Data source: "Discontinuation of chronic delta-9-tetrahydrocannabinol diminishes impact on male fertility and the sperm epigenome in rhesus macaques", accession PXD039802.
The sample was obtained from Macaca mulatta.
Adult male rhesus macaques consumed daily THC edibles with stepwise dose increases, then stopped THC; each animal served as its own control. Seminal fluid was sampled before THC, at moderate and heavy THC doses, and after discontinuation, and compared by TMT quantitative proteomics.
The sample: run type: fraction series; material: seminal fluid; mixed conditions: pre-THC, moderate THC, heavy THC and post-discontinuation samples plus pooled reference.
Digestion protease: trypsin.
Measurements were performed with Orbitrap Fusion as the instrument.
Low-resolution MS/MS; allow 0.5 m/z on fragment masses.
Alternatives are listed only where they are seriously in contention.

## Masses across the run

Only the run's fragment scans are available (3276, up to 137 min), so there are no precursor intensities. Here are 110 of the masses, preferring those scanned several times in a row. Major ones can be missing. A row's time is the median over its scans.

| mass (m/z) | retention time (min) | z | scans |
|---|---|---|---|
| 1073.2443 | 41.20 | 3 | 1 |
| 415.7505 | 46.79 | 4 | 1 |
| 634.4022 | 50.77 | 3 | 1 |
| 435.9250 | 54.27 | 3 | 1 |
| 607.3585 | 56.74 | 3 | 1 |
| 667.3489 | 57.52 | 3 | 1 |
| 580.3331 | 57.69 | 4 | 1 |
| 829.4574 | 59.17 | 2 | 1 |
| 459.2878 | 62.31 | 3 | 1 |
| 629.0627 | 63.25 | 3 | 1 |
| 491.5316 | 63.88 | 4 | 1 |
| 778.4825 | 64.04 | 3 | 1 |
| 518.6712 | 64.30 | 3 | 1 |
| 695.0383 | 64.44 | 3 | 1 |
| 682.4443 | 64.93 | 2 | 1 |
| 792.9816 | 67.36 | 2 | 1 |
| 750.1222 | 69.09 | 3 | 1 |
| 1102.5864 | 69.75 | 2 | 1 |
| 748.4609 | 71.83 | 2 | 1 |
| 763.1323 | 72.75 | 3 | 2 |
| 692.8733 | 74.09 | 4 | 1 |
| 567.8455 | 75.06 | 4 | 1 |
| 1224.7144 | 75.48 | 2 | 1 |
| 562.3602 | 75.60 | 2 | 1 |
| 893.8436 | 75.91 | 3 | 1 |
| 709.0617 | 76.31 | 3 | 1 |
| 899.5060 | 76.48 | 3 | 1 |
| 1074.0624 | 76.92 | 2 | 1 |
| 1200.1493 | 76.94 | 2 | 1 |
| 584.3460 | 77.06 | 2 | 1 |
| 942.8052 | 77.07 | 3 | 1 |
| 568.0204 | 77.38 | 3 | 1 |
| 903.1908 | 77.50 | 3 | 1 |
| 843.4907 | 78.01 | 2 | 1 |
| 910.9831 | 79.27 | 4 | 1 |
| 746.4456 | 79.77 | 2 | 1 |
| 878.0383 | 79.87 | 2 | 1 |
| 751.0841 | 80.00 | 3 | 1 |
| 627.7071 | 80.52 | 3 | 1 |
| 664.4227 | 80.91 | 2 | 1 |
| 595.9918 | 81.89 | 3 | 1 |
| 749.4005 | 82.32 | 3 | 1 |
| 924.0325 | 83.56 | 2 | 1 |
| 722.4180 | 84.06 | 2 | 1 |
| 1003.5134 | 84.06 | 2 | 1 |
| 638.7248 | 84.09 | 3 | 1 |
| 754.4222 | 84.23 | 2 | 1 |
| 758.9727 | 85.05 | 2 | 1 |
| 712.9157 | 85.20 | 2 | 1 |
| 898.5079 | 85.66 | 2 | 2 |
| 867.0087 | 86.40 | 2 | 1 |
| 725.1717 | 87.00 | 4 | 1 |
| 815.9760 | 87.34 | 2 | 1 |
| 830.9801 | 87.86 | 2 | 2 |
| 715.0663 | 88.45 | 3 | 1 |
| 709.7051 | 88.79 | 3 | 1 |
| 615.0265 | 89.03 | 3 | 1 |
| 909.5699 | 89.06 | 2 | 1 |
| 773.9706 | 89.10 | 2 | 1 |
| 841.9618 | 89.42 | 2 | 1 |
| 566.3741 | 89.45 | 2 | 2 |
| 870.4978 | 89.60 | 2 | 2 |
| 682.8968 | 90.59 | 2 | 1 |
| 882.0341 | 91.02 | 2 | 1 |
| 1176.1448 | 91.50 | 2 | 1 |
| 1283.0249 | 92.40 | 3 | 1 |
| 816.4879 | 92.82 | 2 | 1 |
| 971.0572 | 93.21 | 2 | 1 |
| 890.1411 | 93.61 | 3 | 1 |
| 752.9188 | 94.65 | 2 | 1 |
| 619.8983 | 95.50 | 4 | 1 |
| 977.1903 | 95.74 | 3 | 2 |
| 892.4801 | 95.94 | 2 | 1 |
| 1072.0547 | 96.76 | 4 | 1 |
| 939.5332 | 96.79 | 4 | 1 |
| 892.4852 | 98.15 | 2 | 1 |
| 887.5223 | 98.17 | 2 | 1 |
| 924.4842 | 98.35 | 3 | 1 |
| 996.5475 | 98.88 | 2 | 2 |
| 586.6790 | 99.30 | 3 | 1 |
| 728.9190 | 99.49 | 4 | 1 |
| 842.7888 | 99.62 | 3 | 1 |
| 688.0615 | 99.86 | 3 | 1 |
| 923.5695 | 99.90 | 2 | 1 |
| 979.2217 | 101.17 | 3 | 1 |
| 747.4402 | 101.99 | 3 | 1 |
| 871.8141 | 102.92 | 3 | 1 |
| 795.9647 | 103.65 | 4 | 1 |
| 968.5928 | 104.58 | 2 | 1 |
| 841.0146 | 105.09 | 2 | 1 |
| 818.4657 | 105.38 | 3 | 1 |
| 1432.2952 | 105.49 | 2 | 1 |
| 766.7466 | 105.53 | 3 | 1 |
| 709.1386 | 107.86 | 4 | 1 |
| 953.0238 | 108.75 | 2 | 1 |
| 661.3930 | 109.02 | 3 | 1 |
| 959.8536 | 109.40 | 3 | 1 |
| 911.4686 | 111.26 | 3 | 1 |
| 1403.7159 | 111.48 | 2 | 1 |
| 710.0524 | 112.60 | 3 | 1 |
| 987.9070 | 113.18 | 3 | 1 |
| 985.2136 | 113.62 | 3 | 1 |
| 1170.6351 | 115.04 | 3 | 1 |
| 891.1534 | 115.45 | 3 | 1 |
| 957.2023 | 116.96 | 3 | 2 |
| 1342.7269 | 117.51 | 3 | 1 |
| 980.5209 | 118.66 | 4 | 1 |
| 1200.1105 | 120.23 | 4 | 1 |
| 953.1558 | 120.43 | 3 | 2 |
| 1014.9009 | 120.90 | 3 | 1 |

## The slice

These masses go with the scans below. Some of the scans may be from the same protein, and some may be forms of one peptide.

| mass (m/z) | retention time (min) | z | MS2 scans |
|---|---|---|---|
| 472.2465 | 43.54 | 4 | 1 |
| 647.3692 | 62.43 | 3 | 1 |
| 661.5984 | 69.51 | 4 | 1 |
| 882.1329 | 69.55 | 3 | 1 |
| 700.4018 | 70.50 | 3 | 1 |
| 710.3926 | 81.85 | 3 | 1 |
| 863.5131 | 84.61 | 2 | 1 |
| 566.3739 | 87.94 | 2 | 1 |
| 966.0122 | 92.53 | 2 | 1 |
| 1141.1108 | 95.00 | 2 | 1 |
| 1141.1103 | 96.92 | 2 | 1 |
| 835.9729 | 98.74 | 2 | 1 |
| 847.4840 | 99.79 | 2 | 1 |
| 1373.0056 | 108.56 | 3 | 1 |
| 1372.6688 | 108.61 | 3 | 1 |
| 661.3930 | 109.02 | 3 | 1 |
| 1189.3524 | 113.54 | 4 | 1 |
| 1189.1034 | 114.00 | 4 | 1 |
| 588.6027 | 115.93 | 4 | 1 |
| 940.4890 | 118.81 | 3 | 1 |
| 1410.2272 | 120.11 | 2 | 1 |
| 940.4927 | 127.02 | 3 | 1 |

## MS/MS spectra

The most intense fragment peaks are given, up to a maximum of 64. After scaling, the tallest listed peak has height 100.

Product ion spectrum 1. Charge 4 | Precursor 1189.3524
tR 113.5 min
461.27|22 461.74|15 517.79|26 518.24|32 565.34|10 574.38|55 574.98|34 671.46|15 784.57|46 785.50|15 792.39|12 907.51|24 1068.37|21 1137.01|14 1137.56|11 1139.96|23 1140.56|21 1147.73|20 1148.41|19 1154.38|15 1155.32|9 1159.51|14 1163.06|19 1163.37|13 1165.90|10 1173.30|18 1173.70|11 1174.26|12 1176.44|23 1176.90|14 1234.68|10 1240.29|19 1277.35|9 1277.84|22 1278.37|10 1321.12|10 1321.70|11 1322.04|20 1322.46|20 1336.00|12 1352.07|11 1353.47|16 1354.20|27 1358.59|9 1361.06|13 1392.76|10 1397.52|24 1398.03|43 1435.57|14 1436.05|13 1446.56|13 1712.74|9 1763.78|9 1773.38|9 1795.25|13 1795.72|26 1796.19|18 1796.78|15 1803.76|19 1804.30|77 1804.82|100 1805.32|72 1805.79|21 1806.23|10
Peak annotations: 565.34 [y2] | 792.39 [y4] | 907.51 [y5] | 1804.30 [y28 2+] | 1278.37 [y30 3+] | 461.27 [b2] | 671.46 [b4] | 784.57 [b5] | 518.24 [b7 2+] | 1147.73 [b8] | 574.38 [b8 2+] | 1163.06 [b18 2+] | 1352.07 [b21 2+] | 1773.38 [b28 2+] | 1154.38 [b18-H2O 2+] | 785.50 [b5 isotope]
Peptide: (tmtpro)-GVPILHLIPSPFPEVWHTM(ox)DDNEENLDESTIDNLNK(tmtpro) via the M+1 peak
Posterior probability: 80%

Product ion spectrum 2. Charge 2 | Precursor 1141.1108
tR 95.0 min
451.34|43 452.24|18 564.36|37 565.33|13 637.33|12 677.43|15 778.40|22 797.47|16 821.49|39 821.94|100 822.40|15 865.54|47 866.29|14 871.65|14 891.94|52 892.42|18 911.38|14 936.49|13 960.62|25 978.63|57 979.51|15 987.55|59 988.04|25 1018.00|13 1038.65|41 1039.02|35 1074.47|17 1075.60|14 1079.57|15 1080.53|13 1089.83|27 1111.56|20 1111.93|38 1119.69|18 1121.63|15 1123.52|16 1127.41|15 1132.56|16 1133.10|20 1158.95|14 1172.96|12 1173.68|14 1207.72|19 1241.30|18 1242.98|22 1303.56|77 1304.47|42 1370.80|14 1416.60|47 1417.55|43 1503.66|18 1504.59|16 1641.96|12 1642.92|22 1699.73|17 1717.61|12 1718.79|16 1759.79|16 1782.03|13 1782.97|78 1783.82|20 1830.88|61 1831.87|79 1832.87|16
Peak annotations: 451.34 [y1] | 564.36 [y2] | 677.43 [y3] | 778.40 [y4] | 865.54 [y5] | 978.63 [y6] | 1207.72 [y8] | 1370.80 [y9] | 452.24 [b1] | 637.33 [b3] | 797.47 [b4] | 911.38 [b5] | 1074.47 [b6] | 1303.56 [b8] | 1416.60 [b9] | 1503.66 [b10] | 1830.88 [b13] | 960.62 [y6-H2O] | 1699.73 [b12-H2O] | 565.33 [y2 isotope] | 979.51 [y6 isotope] | 1304.47 [b8 isotope] | 1417.55 [b9 isotope] | 1504.59 [b10 isotope] | 1831.87 [b13 isotope]
Peptide: (tmtpro)-FANC(cam)NYNDISTLLK(tmtpro)
Posterior probability: 99%

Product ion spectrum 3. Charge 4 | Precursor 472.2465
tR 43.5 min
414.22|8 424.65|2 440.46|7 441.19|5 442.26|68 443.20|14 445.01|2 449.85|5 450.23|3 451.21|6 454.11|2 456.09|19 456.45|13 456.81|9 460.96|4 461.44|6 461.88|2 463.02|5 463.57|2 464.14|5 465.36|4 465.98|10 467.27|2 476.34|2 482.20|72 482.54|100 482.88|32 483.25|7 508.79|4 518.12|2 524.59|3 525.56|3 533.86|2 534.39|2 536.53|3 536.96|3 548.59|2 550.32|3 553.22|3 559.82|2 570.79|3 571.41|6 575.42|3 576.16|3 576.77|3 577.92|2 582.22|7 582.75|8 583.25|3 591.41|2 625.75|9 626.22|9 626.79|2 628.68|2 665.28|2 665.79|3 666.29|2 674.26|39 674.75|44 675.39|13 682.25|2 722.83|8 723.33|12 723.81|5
Peak annotations: 553.22 [y4] | 626.22 [y10 2+] | 674.75 [y11 2+] | 482.54 [y12 3+] | 442.26 [b1] | 723.33 [b4] | 414.22 [a1] | 443.20 [b1 isotope]
Peptide: (tmtpro)-HPPSPIRDEC(cam)FAR
Posterior probability: 99%

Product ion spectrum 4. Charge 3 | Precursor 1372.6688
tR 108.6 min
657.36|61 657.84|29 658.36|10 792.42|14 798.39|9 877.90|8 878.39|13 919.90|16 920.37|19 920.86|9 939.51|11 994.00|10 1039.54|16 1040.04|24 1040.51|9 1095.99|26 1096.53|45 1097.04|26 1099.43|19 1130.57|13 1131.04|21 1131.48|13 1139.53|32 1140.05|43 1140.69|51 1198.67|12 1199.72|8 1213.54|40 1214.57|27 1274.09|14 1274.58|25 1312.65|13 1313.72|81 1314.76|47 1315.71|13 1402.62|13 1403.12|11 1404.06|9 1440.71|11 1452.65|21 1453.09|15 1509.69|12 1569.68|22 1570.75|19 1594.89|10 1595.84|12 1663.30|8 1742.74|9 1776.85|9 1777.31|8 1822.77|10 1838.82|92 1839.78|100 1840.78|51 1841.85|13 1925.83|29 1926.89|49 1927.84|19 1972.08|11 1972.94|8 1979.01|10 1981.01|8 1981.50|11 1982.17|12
Peak annotations: 792.42 [y6] | 939.51 [y7] | 1099.43 [y8] | 1213.54 [y9] | 1312.65 [y10] | 1440.71 [y11] | 1569.68 [y12] | 1838.82 [y15] | 920.37 [y15 2+] | 1925.83 [y16] | 1198.67 [b4] | 1313.72 [b5] | 657.36 [b5 2+] | 1594.89 [b8] | 798.39 [b8 2+] | 877.90 [b9 2+] | 1039.54 [b11 2+] | 1096.53 [b12 2+] | 1140.05 [b13 2+] | 1274.58 [b16 2+] | 1403.12 [b18 2+] | 1452.65 [b19 2+] | 1509.69 [b20 2+] | 1776.85 [b24 2+] | 1199.72 [b4 isotope] | 1214.57 [y9 isotope] | 1314.76 [b5 isotope] | 1570.75 [y12 isotope] | 1595.84 [b8 isotope] | 1839.78 [y15 isotope]
Peptide: (tmtpro)-K(tmtpro)FWQDPALC(cam)C(cam)YLSPGDEQVNC(cam)FNINYLR
Posterior probability: 99%

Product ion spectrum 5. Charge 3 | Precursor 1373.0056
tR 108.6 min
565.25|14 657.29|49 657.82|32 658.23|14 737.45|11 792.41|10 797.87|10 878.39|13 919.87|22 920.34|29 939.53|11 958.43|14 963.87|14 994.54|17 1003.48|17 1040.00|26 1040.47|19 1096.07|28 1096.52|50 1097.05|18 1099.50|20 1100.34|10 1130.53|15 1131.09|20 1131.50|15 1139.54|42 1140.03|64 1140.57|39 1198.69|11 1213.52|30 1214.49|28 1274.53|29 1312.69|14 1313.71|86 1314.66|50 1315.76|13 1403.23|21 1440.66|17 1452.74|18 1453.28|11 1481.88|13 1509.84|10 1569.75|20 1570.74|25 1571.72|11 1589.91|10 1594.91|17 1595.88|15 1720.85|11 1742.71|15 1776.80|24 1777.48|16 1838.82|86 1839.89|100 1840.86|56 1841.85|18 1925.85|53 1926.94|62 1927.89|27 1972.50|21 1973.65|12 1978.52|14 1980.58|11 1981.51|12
Compared with scan 4, this peptide measures about 1.01 Da heavier. Recurring here: scan 4's y8, y9, y10, y11, y12, y15, y15 2+ and y16.
Peak annotations: 565.25 [y4] | 792.41 [y6] | 939.53 [y7] | 1099.50 [y8] | 1213.52 [y9] | 1312.69 [y10] | 1440.66 [y11] | 1569.75 [y12] | 1838.82 [y15] | 920.34 [y15 2+] | 1925.85 [y16] | 963.87 [y16 2+] | 737.45 [b1] | 657.82 [b5 2+] | 878.39 [b9 2+] | 958.43 [b10 2+] | 1040.00 [b11 2+] | 1096.52 [b12 2+] | 1140.03 [b13 2+] | 1274.53 [b16 2+] | 1403.23 [b18 2+] | 1452.74 [b19 2+] | 1509.84 [b20 2+] | 1589.91 [b21 2+] | 1776.80 [b24 2+] | 1100.34 [y8 isotope] | 1214.49 [y9 isotope] | 1839.89 [y15 isotope] | 1926.94 [y16 isotope]
Peptide: (tmtpro)-K(tmtpro)FWQ(deam)DPALC(cam)C(cam)YLSPGDEQVNC(cam)FNINYLR
Posterior probability: 80%

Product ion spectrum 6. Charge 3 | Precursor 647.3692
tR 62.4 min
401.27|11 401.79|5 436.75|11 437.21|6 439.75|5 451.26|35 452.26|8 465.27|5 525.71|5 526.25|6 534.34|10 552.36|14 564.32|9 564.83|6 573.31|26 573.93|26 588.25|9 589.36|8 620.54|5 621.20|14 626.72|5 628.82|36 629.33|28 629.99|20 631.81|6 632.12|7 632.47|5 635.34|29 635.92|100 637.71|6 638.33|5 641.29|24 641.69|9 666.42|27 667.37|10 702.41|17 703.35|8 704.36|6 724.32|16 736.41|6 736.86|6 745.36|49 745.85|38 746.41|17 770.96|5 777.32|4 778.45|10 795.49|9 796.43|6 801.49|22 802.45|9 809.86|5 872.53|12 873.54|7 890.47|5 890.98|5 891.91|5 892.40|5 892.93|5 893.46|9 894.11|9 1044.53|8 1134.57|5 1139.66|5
Peak annotations: 451.26 [y1] | 552.36 [y2] | 666.42 [y3] | 795.49 [y4] | 1139.66 [y8] | 702.41 [b4] | 801.49 [b5] | 401.27 [b5 2+] | 872.53 [b6] | 436.75 [b6 2+] | 465.27 [b7 2+] | 1044.53 [b8] | 573.31 [b9 2+] | 745.36 [b12 2+] | 534.34 [y2-H2O] | 778.45 [y4-NH3] | 564.32 [b9-H2O 2+] | 628.82 [b10-H2O 2+] | 736.41 [b12-H2O 2+] | 641.69 [parent-H2O 3+] | 452.26 [y1 isotope] | 667.37 [y3 isotope] | 703.35 [b4 isotope] | 796.43 [y4 isotope] | 802.45 [b5 isotope] | 873.54 [b6 isotope]
Peptide: (tmtpro)-NVALVAGDTENTK(tmtpro)
Posterior probability: 99%

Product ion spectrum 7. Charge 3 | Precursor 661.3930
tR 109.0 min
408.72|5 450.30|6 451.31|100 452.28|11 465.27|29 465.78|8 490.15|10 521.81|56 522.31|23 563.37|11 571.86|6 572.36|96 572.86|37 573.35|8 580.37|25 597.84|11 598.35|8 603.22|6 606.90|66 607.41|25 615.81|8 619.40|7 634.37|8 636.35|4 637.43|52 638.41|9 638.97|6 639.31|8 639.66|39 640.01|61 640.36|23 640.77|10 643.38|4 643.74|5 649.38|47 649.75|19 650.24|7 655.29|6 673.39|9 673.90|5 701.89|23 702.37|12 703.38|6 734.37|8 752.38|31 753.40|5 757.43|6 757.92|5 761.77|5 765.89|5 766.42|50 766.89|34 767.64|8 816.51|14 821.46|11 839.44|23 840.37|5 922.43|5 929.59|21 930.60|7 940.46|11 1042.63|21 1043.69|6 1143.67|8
Peak annotations: 451.31 [y1] | 580.37 [y2] | 637.43 [y3] | 752.38 [y4] | 839.44 [y5] | 940.46 [y6] | 640.36 [y9 2+] | 816.51 [b5] | 929.59 [b6] | 465.27 [b6 2+] | 1042.63 [b7] | 521.81 [b7 2+] | 1143.67 [b8] | 572.36 [b8 2+] | 615.81 [b9 2+] | 673.39 [b10 2+] | 701.89 [b11 2+] | 766.42 [b12 2+] | 619.40 [y3-H2O] | 734.37 [y4-H2O] | 821.46 [y5-H2O] | 922.43 [y6-H2O] | 606.90 [b9-H2O 2+] | 757.43 [b12-H2O 2+] | 563.37 [y2-NH3 or b8-H2O 2+] | 452.28 [y1 isotope] | 638.41 [y3 isotope] | 753.40 [y4 isotope] | 840.37 [y5 isotope] | 930.60 [b6 isotope] | 1043.69 [b7 isotope]
Peptide: (tmtpro)-GIVELLLTSDGEK(tmtpro)
Posterior probability: 99%

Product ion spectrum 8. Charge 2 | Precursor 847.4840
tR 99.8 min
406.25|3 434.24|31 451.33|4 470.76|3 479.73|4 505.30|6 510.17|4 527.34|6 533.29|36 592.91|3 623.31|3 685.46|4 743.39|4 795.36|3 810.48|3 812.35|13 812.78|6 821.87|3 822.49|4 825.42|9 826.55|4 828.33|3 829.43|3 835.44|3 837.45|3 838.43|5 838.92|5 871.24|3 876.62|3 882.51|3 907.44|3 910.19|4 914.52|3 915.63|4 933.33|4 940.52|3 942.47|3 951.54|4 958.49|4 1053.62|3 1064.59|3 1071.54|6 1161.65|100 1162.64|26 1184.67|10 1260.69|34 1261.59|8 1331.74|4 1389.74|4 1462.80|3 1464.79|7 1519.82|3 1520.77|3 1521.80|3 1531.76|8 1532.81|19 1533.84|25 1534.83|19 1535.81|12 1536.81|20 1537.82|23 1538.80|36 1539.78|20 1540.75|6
Peak annotations: 510.17 [y4] | 623.31 [y5] | 837.45 [y7] | 951.54 [y8] | 1064.59 [y9] | 1161.65 [y10] | 1260.69 [y11] | 434.24 [b1] | 533.29 [b2] | 743.39 [b4] | 958.49 [b6] | 1071.54 [b7] | 1184.67 [b8] | 1331.74 [b9] | 1462.80 [b10] | 1519.82 [b11] | 940.52 [b6-H2O] | 1053.62 [b7-H2O] | 406.25 [a1] | 505.30 [a2] | 838.43 [parent-H2O 2+] | 1162.64 [y10 isotope] | 1261.59 [y11 isotope] | 1520.77 [b11 isotope]
Peptide: (tmtpro)-EVPLNTIIFMGR
Posterior probability: 99%

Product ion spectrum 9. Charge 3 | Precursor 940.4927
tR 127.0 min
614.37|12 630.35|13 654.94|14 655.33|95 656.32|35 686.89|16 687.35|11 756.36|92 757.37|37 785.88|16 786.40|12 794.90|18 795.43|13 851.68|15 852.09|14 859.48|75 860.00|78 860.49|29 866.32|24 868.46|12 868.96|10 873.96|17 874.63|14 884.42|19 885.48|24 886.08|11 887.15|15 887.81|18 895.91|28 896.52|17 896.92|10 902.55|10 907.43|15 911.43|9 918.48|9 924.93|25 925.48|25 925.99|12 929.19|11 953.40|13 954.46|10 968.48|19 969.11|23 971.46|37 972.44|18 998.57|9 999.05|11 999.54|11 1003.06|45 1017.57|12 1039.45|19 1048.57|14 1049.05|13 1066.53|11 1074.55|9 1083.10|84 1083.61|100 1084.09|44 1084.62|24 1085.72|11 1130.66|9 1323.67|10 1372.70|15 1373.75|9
Peak annotations: 655.33 [y5] | 756.36 [y6] | 884.42 [y7] | 971.46 [y8] | 918.48 [b5] | 1017.57 [b6] | 1130.66 [b7] | 1372.70 [b9] | 794.90 [b11 2+] | 868.46 [b12 2+] | 924.93 [b13 2+] | 968.48 [b14 2+] | 1083.10 [b16 2+] | 953.40 [y8-H2O] | 1066.53 [y9-H2O] | 999.54 [b6-H2O] | 859.48 [b12-H2O 2+] | 656.32 [y5 isotope] | 757.37 [y6 isotope] | 972.44 [y8 isotope] | 1373.75 [b9 isotope]
Peptide: (tmtpro)-LQADWVLEIDTFLSQTPYGYR
Posterior probability: 90%

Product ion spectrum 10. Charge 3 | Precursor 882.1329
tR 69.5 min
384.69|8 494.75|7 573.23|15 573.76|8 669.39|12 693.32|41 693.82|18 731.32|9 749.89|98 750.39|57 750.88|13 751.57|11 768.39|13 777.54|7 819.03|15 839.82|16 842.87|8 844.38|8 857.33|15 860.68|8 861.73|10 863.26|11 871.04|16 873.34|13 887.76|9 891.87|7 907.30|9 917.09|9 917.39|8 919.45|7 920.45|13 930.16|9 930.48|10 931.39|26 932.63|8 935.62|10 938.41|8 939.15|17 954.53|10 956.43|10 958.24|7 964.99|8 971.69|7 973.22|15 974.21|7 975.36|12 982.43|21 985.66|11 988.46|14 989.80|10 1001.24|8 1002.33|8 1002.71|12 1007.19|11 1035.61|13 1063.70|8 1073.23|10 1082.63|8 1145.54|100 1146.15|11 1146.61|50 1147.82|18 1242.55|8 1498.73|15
Peak annotations: 920.45 [y8] | 1145.54 [y10] | 573.23 [y10 2+] | 857.33 [y15 2+] | 938.41 [y16 2+] | 669.39 [b3] | 768.39 [b4] | 384.69 [b4 2+] | 931.39 [b5] | 988.46 [b6] | 494.75 [b6 2+] | 693.32 [b9 2+] | 1498.73 [b10] | 749.89 [b10 2+] | 1007.19 [b15-H2O 2+]
Peptide: (tmtpro)-QHVVYGPWNLPQSGYSHLTR via the M+1 peak
Posterior probability: 85%

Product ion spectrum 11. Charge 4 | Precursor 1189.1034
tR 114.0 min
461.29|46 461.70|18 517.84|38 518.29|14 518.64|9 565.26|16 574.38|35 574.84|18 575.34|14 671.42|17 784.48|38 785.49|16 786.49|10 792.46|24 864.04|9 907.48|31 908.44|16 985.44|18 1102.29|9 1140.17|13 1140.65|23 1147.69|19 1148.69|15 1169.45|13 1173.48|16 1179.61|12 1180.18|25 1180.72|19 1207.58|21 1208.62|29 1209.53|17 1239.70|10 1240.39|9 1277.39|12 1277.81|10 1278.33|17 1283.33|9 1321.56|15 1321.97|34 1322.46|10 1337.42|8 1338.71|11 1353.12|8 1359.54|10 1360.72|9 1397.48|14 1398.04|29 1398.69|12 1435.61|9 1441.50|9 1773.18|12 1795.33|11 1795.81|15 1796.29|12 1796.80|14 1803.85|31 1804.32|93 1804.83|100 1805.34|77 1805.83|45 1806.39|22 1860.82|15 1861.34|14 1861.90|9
Peak annotations: 565.26 [y2] | 792.46 [y4] | 907.48 [y5] | 1208.62 [y8] | 1804.32 [y28 2+] | 1860.82 [y29 2+] | 1278.33 [y30 3+] | 461.29 [b2] | 671.42 [b4] | 784.48 [b5] | 517.84 [b7 2+] | 1147.69 [b8] | 574.38 [b8 2+] | 1321.56 [b32 3+] | 1359.54 [b33 3+] | 785.49 [b5 isotope] | 908.44 [y5 isotope] | 1148.69 [b8 isotope] | 1209.53 [y8 isotope]
Peptide: (tmtpro)-GVPILHLIPSPFPEVWHTM(ox)DDNEENLDESTIDNLNK(tmtpro)
Posterior probability: 90%

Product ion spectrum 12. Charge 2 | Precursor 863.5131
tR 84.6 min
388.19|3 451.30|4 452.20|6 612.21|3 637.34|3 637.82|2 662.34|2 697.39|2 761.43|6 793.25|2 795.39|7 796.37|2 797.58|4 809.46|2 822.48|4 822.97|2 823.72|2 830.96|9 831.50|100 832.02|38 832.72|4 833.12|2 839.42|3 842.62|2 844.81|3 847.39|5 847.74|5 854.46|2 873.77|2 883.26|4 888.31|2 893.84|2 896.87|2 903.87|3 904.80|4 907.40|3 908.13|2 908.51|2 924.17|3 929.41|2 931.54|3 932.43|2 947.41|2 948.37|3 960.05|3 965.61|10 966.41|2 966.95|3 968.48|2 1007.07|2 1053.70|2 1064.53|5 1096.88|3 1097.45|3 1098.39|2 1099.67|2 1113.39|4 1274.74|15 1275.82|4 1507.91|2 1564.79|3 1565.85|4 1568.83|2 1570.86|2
Peak annotations: 451.30 [y1] | 637.34 [y2] | 795.39 [y4] | 965.61 [y6] | 1064.53 [y7] | 1274.74 [y9] | 452.20 [b1] | 662.34 [b3] | 761.43 [b4] | 931.54 [b6] | 854.46 [parent-H2O 2+] | 796.37 [y4 isotope] | 932.43 [b6 isotope] | 966.41 [y6 isotope]
Peptide: (tmtpro)-M(ox)PIVGLGTWK(tmtpro)
Posterior probability: 99%

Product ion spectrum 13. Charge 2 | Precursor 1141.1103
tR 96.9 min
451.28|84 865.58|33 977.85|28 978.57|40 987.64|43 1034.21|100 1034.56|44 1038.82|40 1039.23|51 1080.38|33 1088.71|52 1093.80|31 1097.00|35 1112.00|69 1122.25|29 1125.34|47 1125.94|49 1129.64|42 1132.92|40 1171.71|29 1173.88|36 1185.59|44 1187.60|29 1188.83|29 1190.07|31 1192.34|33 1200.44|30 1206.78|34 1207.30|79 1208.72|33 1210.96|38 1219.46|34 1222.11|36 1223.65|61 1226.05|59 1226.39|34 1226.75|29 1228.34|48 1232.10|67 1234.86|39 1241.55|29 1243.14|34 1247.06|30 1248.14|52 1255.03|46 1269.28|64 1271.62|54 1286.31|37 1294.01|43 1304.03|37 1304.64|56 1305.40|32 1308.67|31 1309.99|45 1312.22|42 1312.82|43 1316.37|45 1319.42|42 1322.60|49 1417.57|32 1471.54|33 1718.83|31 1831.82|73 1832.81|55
Same precursor as scan 2, but 2 min later. Recurring here: scan 2's y1, y5 and y6.
Peak annotations: 451.28 [y1] | 865.58 [y5] | 978.57 [y6] | 1093.80 [y7] | 1188.83 [b7] | 1171.71 [b7-NH3]
Peptide: (tmtpro)-FANC(cam)NYNDISTLLK(tmtpro)
Posterior probability: 90%

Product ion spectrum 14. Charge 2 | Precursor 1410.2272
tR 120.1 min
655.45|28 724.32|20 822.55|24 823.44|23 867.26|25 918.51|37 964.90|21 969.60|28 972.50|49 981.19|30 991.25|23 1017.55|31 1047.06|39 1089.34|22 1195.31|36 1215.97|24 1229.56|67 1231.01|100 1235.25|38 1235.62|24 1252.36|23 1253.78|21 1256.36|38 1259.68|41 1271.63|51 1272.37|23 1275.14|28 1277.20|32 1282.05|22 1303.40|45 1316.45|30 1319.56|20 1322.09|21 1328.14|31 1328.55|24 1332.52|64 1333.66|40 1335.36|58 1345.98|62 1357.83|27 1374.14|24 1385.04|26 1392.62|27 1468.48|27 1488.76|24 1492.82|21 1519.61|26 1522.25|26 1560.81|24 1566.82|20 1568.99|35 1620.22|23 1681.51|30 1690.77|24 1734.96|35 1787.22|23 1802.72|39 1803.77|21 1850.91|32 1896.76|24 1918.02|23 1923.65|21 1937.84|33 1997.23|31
The same neutral mass as scan 9, at another charge, but 7 min earlier. Recurring here: scan 9's b5, b6 and y5.
Peak annotations: 655.45 [y5] | 1332.52 [y11] | 724.32 [y12 2+] | 1560.81 [y13] | 1802.72 [y15] | 918.51 [b5] | 1017.55 [b6] | 1259.68 [b8] | 1918.02 [b14-H2O] | 1333.66 [y11 isotope] | 1803.77 [y15 isotope]
Peptide: (tmtpro)-LQADWVLEIDTFLSQTPYGYR
Posterior probability: 90%

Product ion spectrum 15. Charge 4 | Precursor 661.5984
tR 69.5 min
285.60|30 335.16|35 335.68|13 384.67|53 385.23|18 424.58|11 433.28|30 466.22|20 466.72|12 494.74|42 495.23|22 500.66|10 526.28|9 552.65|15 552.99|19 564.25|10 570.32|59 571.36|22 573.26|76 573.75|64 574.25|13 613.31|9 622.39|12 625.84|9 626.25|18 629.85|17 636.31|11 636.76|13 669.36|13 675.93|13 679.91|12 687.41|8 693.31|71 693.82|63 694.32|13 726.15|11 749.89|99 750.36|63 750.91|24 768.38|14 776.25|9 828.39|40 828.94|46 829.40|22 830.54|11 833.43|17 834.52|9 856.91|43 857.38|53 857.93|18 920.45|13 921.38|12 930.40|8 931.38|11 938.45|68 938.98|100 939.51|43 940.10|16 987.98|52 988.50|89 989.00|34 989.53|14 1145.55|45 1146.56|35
Peak annotations: 526.28 [y4] | 613.31 [y5] | 776.25 [y6] | 833.43 [y7] | 920.45 [y8] | 1145.55 [y10] | 573.26 [y10 2+] | 629.85 [y11 2+] | 828.39 [y14 2+] | 857.38 [y15 2+] | 938.45 [y16 2+] | 626.25 [y16 3+] | 987.98 [y17 2+] | 433.28 [b1] | 570.32 [b2] | 285.60 [b2 2+] | 669.36 [b3] | 335.16 [b3 2+] | 768.38 [b4] | 384.67 [b4 2+] | 931.38 [b5] | 466.22 [b5 2+] | 988.50 [b6] | 494.74 [b6 2+] | 636.31 [b8 2+] | 693.31 [b9 2+] | 749.89 [b10 2+] | 571.36 [b2 isotope] | 834.52 [y7 isotope] | 1146.56 [y10 isotope]
Peptide: (tmtpro)-QHVVYGPWNLPQSGYSHLTR
Posterior probability: 99%

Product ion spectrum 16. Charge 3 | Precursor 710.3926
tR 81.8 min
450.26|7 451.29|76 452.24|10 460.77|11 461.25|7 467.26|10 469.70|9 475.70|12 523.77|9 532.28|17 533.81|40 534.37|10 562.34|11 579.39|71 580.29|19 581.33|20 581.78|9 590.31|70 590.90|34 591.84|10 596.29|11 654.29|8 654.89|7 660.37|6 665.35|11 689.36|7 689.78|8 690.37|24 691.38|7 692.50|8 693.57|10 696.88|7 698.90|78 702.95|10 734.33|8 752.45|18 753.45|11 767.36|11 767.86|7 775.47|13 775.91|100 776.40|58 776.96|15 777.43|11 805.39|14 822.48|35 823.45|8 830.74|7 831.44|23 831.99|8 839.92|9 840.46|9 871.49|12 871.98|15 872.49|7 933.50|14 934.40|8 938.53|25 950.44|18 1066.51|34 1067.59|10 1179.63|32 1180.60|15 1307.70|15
Peak annotations: 451.29 [y1] | 579.39 [y2] | 822.48 [y4] | 950.44 [y5] | 532.28 [y6 2+] | 596.29 [y7 2+] | 689.36 [y8 2+] | 665.35 [b3] | 752.45 [b4] | 938.53 [b5] | 1066.51 [b6] | 533.81 [b6 2+] | 1179.63 [b7] | 590.31 [b7 2+] | 1307.70 [b8] | 654.29 [b8 2+] | 775.91 [b10 2+] | 839.92 [b11 2+] | 562.34 [y2-NH3] | 690.37 [y3-H2O] | 805.39 [y4-NH3] | 933.50 [y5-NH3] | 734.33 [b4-H2O] | 581.33 [b7-H2O 2+] | 452.24 [y1 isotope] | 580.29 [y2 isotope] | 823.45 [y4 isotope] | 934.40 [y5-NH3 isotope] | 1067.59 [b6 isotope] | 1180.60 [b7 isotope]
Peptide: (tmtpro)-VNFSWQIQNEQK(tmtpro)
Posterior probability: 99%

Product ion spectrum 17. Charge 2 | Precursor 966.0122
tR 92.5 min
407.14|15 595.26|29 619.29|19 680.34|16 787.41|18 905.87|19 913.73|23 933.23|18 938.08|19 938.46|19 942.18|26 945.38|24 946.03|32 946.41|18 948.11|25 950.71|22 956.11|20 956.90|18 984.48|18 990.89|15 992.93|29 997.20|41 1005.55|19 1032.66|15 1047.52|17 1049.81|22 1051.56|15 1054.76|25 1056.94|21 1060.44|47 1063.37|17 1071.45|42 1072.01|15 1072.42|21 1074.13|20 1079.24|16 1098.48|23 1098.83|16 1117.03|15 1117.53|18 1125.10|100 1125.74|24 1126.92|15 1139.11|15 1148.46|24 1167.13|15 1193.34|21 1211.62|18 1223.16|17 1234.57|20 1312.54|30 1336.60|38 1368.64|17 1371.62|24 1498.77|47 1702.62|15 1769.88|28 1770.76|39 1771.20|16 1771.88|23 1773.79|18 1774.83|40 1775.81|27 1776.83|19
Peak annotations: 595.26 [y5] | 984.48 [y8] | 1098.48 [y9] | 1211.62 [y10] | 1312.54 [y11] | 1498.77 [y13] | 619.29 [b3] | 1336.60 [b9] | 407.14 [y3-H2O]
Peptide: (tmtpro)-QGETLNFLEIGYSR
Posterior probability: 90%

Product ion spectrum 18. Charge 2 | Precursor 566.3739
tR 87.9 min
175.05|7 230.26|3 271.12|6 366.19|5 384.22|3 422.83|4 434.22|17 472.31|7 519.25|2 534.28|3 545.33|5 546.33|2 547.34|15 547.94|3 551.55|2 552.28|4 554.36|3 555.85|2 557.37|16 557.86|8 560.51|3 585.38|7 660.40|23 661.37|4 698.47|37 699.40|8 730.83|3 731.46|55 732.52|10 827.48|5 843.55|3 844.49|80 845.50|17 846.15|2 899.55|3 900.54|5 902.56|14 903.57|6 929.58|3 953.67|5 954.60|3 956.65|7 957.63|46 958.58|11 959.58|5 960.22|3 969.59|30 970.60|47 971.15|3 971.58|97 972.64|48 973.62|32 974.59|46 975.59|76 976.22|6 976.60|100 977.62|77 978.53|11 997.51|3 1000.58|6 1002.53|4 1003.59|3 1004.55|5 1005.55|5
Peak annotations: 175.05 [y1] | 472.31 [y4] | 585.38 [y5] | 698.47 [y6] | 434.22 [b1] | 547.34 [b2] | 660.40 [b3] | 731.46 [b4] | 844.49 [b5] | 957.63 [b6] | 271.12 [y2-NH3] | 384.22 [y3-NH3] | 519.25 [a2] | 929.58 [a6] | 557.37 [parent-H2O 2+] | 661.37 [b3 isotope] | 699.40 [y6 isotope] | 732.52 [b4 isotope] | 845.50 [b5 isotope] | 958.58 [b6 isotope]
Peptide: (tmtpro)-ELLALIR
Posterior probability: 98%

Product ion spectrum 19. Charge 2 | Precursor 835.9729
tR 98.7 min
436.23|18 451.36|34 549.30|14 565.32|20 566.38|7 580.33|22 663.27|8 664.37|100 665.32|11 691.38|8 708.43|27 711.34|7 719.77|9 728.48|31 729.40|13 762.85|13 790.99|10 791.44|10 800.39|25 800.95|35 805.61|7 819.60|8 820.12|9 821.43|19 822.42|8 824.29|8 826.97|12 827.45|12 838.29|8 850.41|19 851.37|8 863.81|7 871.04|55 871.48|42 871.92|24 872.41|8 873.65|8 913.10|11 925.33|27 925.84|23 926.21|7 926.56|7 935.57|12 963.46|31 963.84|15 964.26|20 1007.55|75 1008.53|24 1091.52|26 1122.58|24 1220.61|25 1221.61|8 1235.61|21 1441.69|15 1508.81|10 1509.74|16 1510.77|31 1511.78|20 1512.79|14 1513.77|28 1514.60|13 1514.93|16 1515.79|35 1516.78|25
Peak annotations: 451.36 [y1] | 580.33 [y2] | 708.43 [y3] | 821.43 [y4] | 1007.55 [y5] | 1122.58 [y6] | 1235.61 [y7] | 436.23 [b1] | 549.30 [b2] | 664.37 [b3] | 850.41 [b4] | 963.46 [b5] | 1091.52 [b6] | 1220.61 [b7] | 691.38 [y3-NH3] | 826.97 [parent-H2O 2+] | 665.32 [b3 isotope] | 822.42 [y4 isotope] | 851.37 [b4 isotope] | 1008.53 [y5 isotope] | 1221.61 [b7 isotope]
Peptide: (tmtpro)-MLDWLQEK(tmtpro)
Posterior probability: 99%

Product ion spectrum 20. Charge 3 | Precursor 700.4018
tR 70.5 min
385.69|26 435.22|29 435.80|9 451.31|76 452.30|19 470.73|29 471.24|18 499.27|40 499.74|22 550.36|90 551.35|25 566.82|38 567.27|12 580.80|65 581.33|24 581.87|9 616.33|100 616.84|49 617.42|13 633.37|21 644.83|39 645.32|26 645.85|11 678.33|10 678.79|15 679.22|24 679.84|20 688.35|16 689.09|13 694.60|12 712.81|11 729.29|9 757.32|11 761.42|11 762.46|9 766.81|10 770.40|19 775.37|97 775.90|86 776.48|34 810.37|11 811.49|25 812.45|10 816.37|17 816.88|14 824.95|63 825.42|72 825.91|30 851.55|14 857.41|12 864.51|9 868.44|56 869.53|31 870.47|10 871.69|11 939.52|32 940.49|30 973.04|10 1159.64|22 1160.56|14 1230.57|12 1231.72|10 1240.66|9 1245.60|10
Peak annotations: 451.31 [y1] | 550.36 [y2] | 811.49 [y4] | 868.44 [y5] | 939.52 [y6] | 1159.64 [y8] | 1230.57 [y9] | 633.37 [b4] | 770.40 [b5] | 385.69 [b5 2+] | 470.73 [b7 2+] | 499.27 [b8 2+] | 616.84 [b10 2+] | 644.83 [b11 2+] | 775.37 [b13 2+] | 825.42 [b14 2+] | 435.22 [b6 2+ or y5 2+] | 580.80 [b9 2+ or y8 2+] | 851.55 [b6-H2O or y5-NH3] | 694.60 [parent-H2O 3+] | 452.30 [y1 isotope] | 551.35 [y2 isotope] | 812.45 [y4 isotope]
Peptide: (tmtpro)-SLGAHVAGYAGNFVK(tmtpro)
Posterior probability: 99%

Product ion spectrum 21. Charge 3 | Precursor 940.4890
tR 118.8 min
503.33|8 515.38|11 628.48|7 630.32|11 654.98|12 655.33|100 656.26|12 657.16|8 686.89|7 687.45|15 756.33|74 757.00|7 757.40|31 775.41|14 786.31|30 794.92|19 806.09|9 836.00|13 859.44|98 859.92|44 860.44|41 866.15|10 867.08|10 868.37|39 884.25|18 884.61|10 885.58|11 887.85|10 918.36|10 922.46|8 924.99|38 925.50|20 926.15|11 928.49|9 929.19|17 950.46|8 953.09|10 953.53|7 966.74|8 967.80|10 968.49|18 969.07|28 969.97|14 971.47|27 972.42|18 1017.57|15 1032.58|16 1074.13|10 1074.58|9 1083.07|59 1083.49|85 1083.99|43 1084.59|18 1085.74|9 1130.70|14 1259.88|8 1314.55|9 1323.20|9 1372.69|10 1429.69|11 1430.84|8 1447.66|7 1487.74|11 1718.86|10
Same neutral mass as scan 14, in a different charge state. Recurring here: scan 14's b5, b6, b8 and y5.
Peak annotations: 655.33 [y5] | 756.33 [y6] | 971.47 [y8] | 1084.59 [y9] | 1447.66 [y12] | 918.36 [b5] | 1017.57 [b6] | 1130.70 [b7] | 1259.88 [b8] | 630.32 [b8 2+] | 1372.69 [b9] | 686.89 [b9 2+] | 1487.74 [b10] | 794.92 [b11 2+] | 868.37 [b12 2+] | 924.99 [b13 2+] | 968.49 [b14 2+] | 1032.58 [b15 2+] | 1083.49 [b16 2+] | 1323.20 [b20 2+] | 953.53 [y8-H2O] | 1429.69 [y12-H2O] | 1718.86 [b12-NH3] | 859.44 [b12-H2O 2+] | 1074.13 [b16-H2O 2+] | 656.26 [y5 isotope] | 972.42 [y8 isotope] | 1085.74 [y9 isotope] | 1430.84 [y12-H2O isotope]
Peptide: (tmtpro)-LQADWVLEIDTFLSQTPYGYR
Posterior probability: 99%

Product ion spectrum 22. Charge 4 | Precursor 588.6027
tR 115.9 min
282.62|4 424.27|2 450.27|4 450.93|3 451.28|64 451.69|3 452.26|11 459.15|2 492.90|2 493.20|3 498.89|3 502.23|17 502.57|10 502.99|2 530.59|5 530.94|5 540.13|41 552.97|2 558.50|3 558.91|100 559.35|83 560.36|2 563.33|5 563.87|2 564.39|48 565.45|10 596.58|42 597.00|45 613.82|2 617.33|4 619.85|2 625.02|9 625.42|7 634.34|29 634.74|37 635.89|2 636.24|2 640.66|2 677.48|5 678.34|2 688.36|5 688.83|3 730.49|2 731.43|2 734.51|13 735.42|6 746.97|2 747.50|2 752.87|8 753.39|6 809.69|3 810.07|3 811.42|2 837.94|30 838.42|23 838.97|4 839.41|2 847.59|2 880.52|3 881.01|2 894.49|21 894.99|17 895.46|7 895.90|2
Peak annotations: 451.28 [y1] | 564.39 [y2] | 677.48 [y3] | 734.51 [y4] | 617.33 [b3] | 730.49 [b4] | 563.33 [b7 2+] | 688.36 [b9 2+] | 752.87 [b10 2+] | 502.23 [b10 3+] | 809.69 [b11 2+] | 540.13 [b11 3+] | 837.94 [b12 2+] | 559.35 [b12 3+] | 597.00 [b13 3+] | 634.74 [b14 3+] | 894.49 [b13 2+ or y13-H2O 2+] | 565.45 [y2 isotope] | 678.34 [y3 isotope] | 735.42 [y4 isotope]
Peptide: (tmtpro)-LQAIEHELHELGLLK(tmtpro)
Posterior probability: 99%

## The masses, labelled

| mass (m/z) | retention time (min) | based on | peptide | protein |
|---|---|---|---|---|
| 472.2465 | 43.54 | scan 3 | (tmtpro)-HPPSPIRDEC(cam)FAR | ECM1 |
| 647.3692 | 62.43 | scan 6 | (tmtpro)-NVALVAGDTENTK(tmtpro) | ECM1 |
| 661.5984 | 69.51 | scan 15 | (tmtpro)-QHVVYGPWNLPQSGYSHLTR | ECM1 |
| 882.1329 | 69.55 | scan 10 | (tmtpro)-QHVVYGPWNLPQSGYSHLTR via the M+1 peak | ECM1 |
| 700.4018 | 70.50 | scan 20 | (tmtpro)-SLGAHVAGYAGNFVK(tmtpro) | LIPG |
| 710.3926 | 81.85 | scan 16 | (tmtpro)-VNFSWQIQNEQK(tmtpro) | GLB1L3 |
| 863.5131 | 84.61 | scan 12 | (tmtpro)-M(ox)PIVGLGTWK(tmtpro) | AKR1B10 |
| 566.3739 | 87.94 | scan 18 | (tmtpro)-ELLALIR | ECM1 |
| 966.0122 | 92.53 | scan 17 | (tmtpro)-QGETLNFLEIGYSR | ECM1 |
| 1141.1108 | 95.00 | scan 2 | (tmtpro)-FANC(cam)NYNDISTLLK(tmtpro) | C14H11orf91 |
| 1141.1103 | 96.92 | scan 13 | (tmtpro)-FANC(cam)NYNDISTLLK(tmtpro) | C14H11orf91 |
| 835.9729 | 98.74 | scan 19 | (tmtpro)-MLDWLQEK(tmtpro) | LIPG |
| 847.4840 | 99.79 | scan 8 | (tmtpro)-EVPLNTIIFMGR | SERPINC1 |
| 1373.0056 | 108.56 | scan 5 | (tmtpro)-K(tmtpro)FWQ(deam)DPALC(cam)C(cam)YLSPGDEQVNC(cam)FNINYLR (uncertain) | ECM1, if the peptide is right |
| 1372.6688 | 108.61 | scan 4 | (tmtpro)-K(tmtpro)FWQDPALC(cam)C(cam)YLSPGDEQVNC(cam)FNINYLR | ECM1 |
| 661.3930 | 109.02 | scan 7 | (tmtpro)-GIVELLLTSDGEK(tmtpro) | GLB1L3 |
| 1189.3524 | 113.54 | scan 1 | (tmtpro)-GVPILHLIPSPFPEVWHTM(ox)DDNEENLDESTIDNLNK(tmtpro) via the M+1 peak (uncertain) | QPCT, if the peptide is right |
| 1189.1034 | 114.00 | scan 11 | (tmtpro)-GVPILHLIPSPFPEVWHTM(ox)DDNEENLDESTIDNLNK(tmtpro) | QPCT |
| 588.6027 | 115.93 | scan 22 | (tmtpro)-LQAIEHELHELGLLK(tmtpro) | QPCT |
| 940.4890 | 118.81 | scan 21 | (tmtpro)-LQADWVLEIDTFLSQTPYGYR | QPCT |
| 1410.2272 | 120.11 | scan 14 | (tmtpro)-LQADWVLEIDTFLSQTPYGYR | QPCT |
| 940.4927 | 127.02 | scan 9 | (tmtpro)-LQADWVLEIDTFLSQTPYGYR | QPCT |

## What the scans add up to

- Scans 3, 4, 6, 10, 15, 17 and 18: 6 peptides of Extracellular matrix protein 1 (ECM1, A0A5K1UPK1). These scans cover residues 213-246, 361-367, 413-425 and 505-545 of its 567 residues. Scan 5 may belong here too.
- Scans 7 and 16: 2 peptides of Beta-galactosidase (GLB1L3, I0FGL5). These scans cover residues 249-261 and 515-526 of its 653 residues.
- Scans 9, 11, 14, 21 and 22: 3 peptides of Glutaminyl-peptide cyclotransferase (QPCT, G7N9U7). These scans cover residues 98-118, 271-285 and 314-349 of its 361 residues. Scan 1 may belong here too.
- Scans 19 and 20: 2 peptides of Endothelial lipase (LIPG, F6QUF1). These scans cover residues 148-155 and 169-183 of its 500 residues.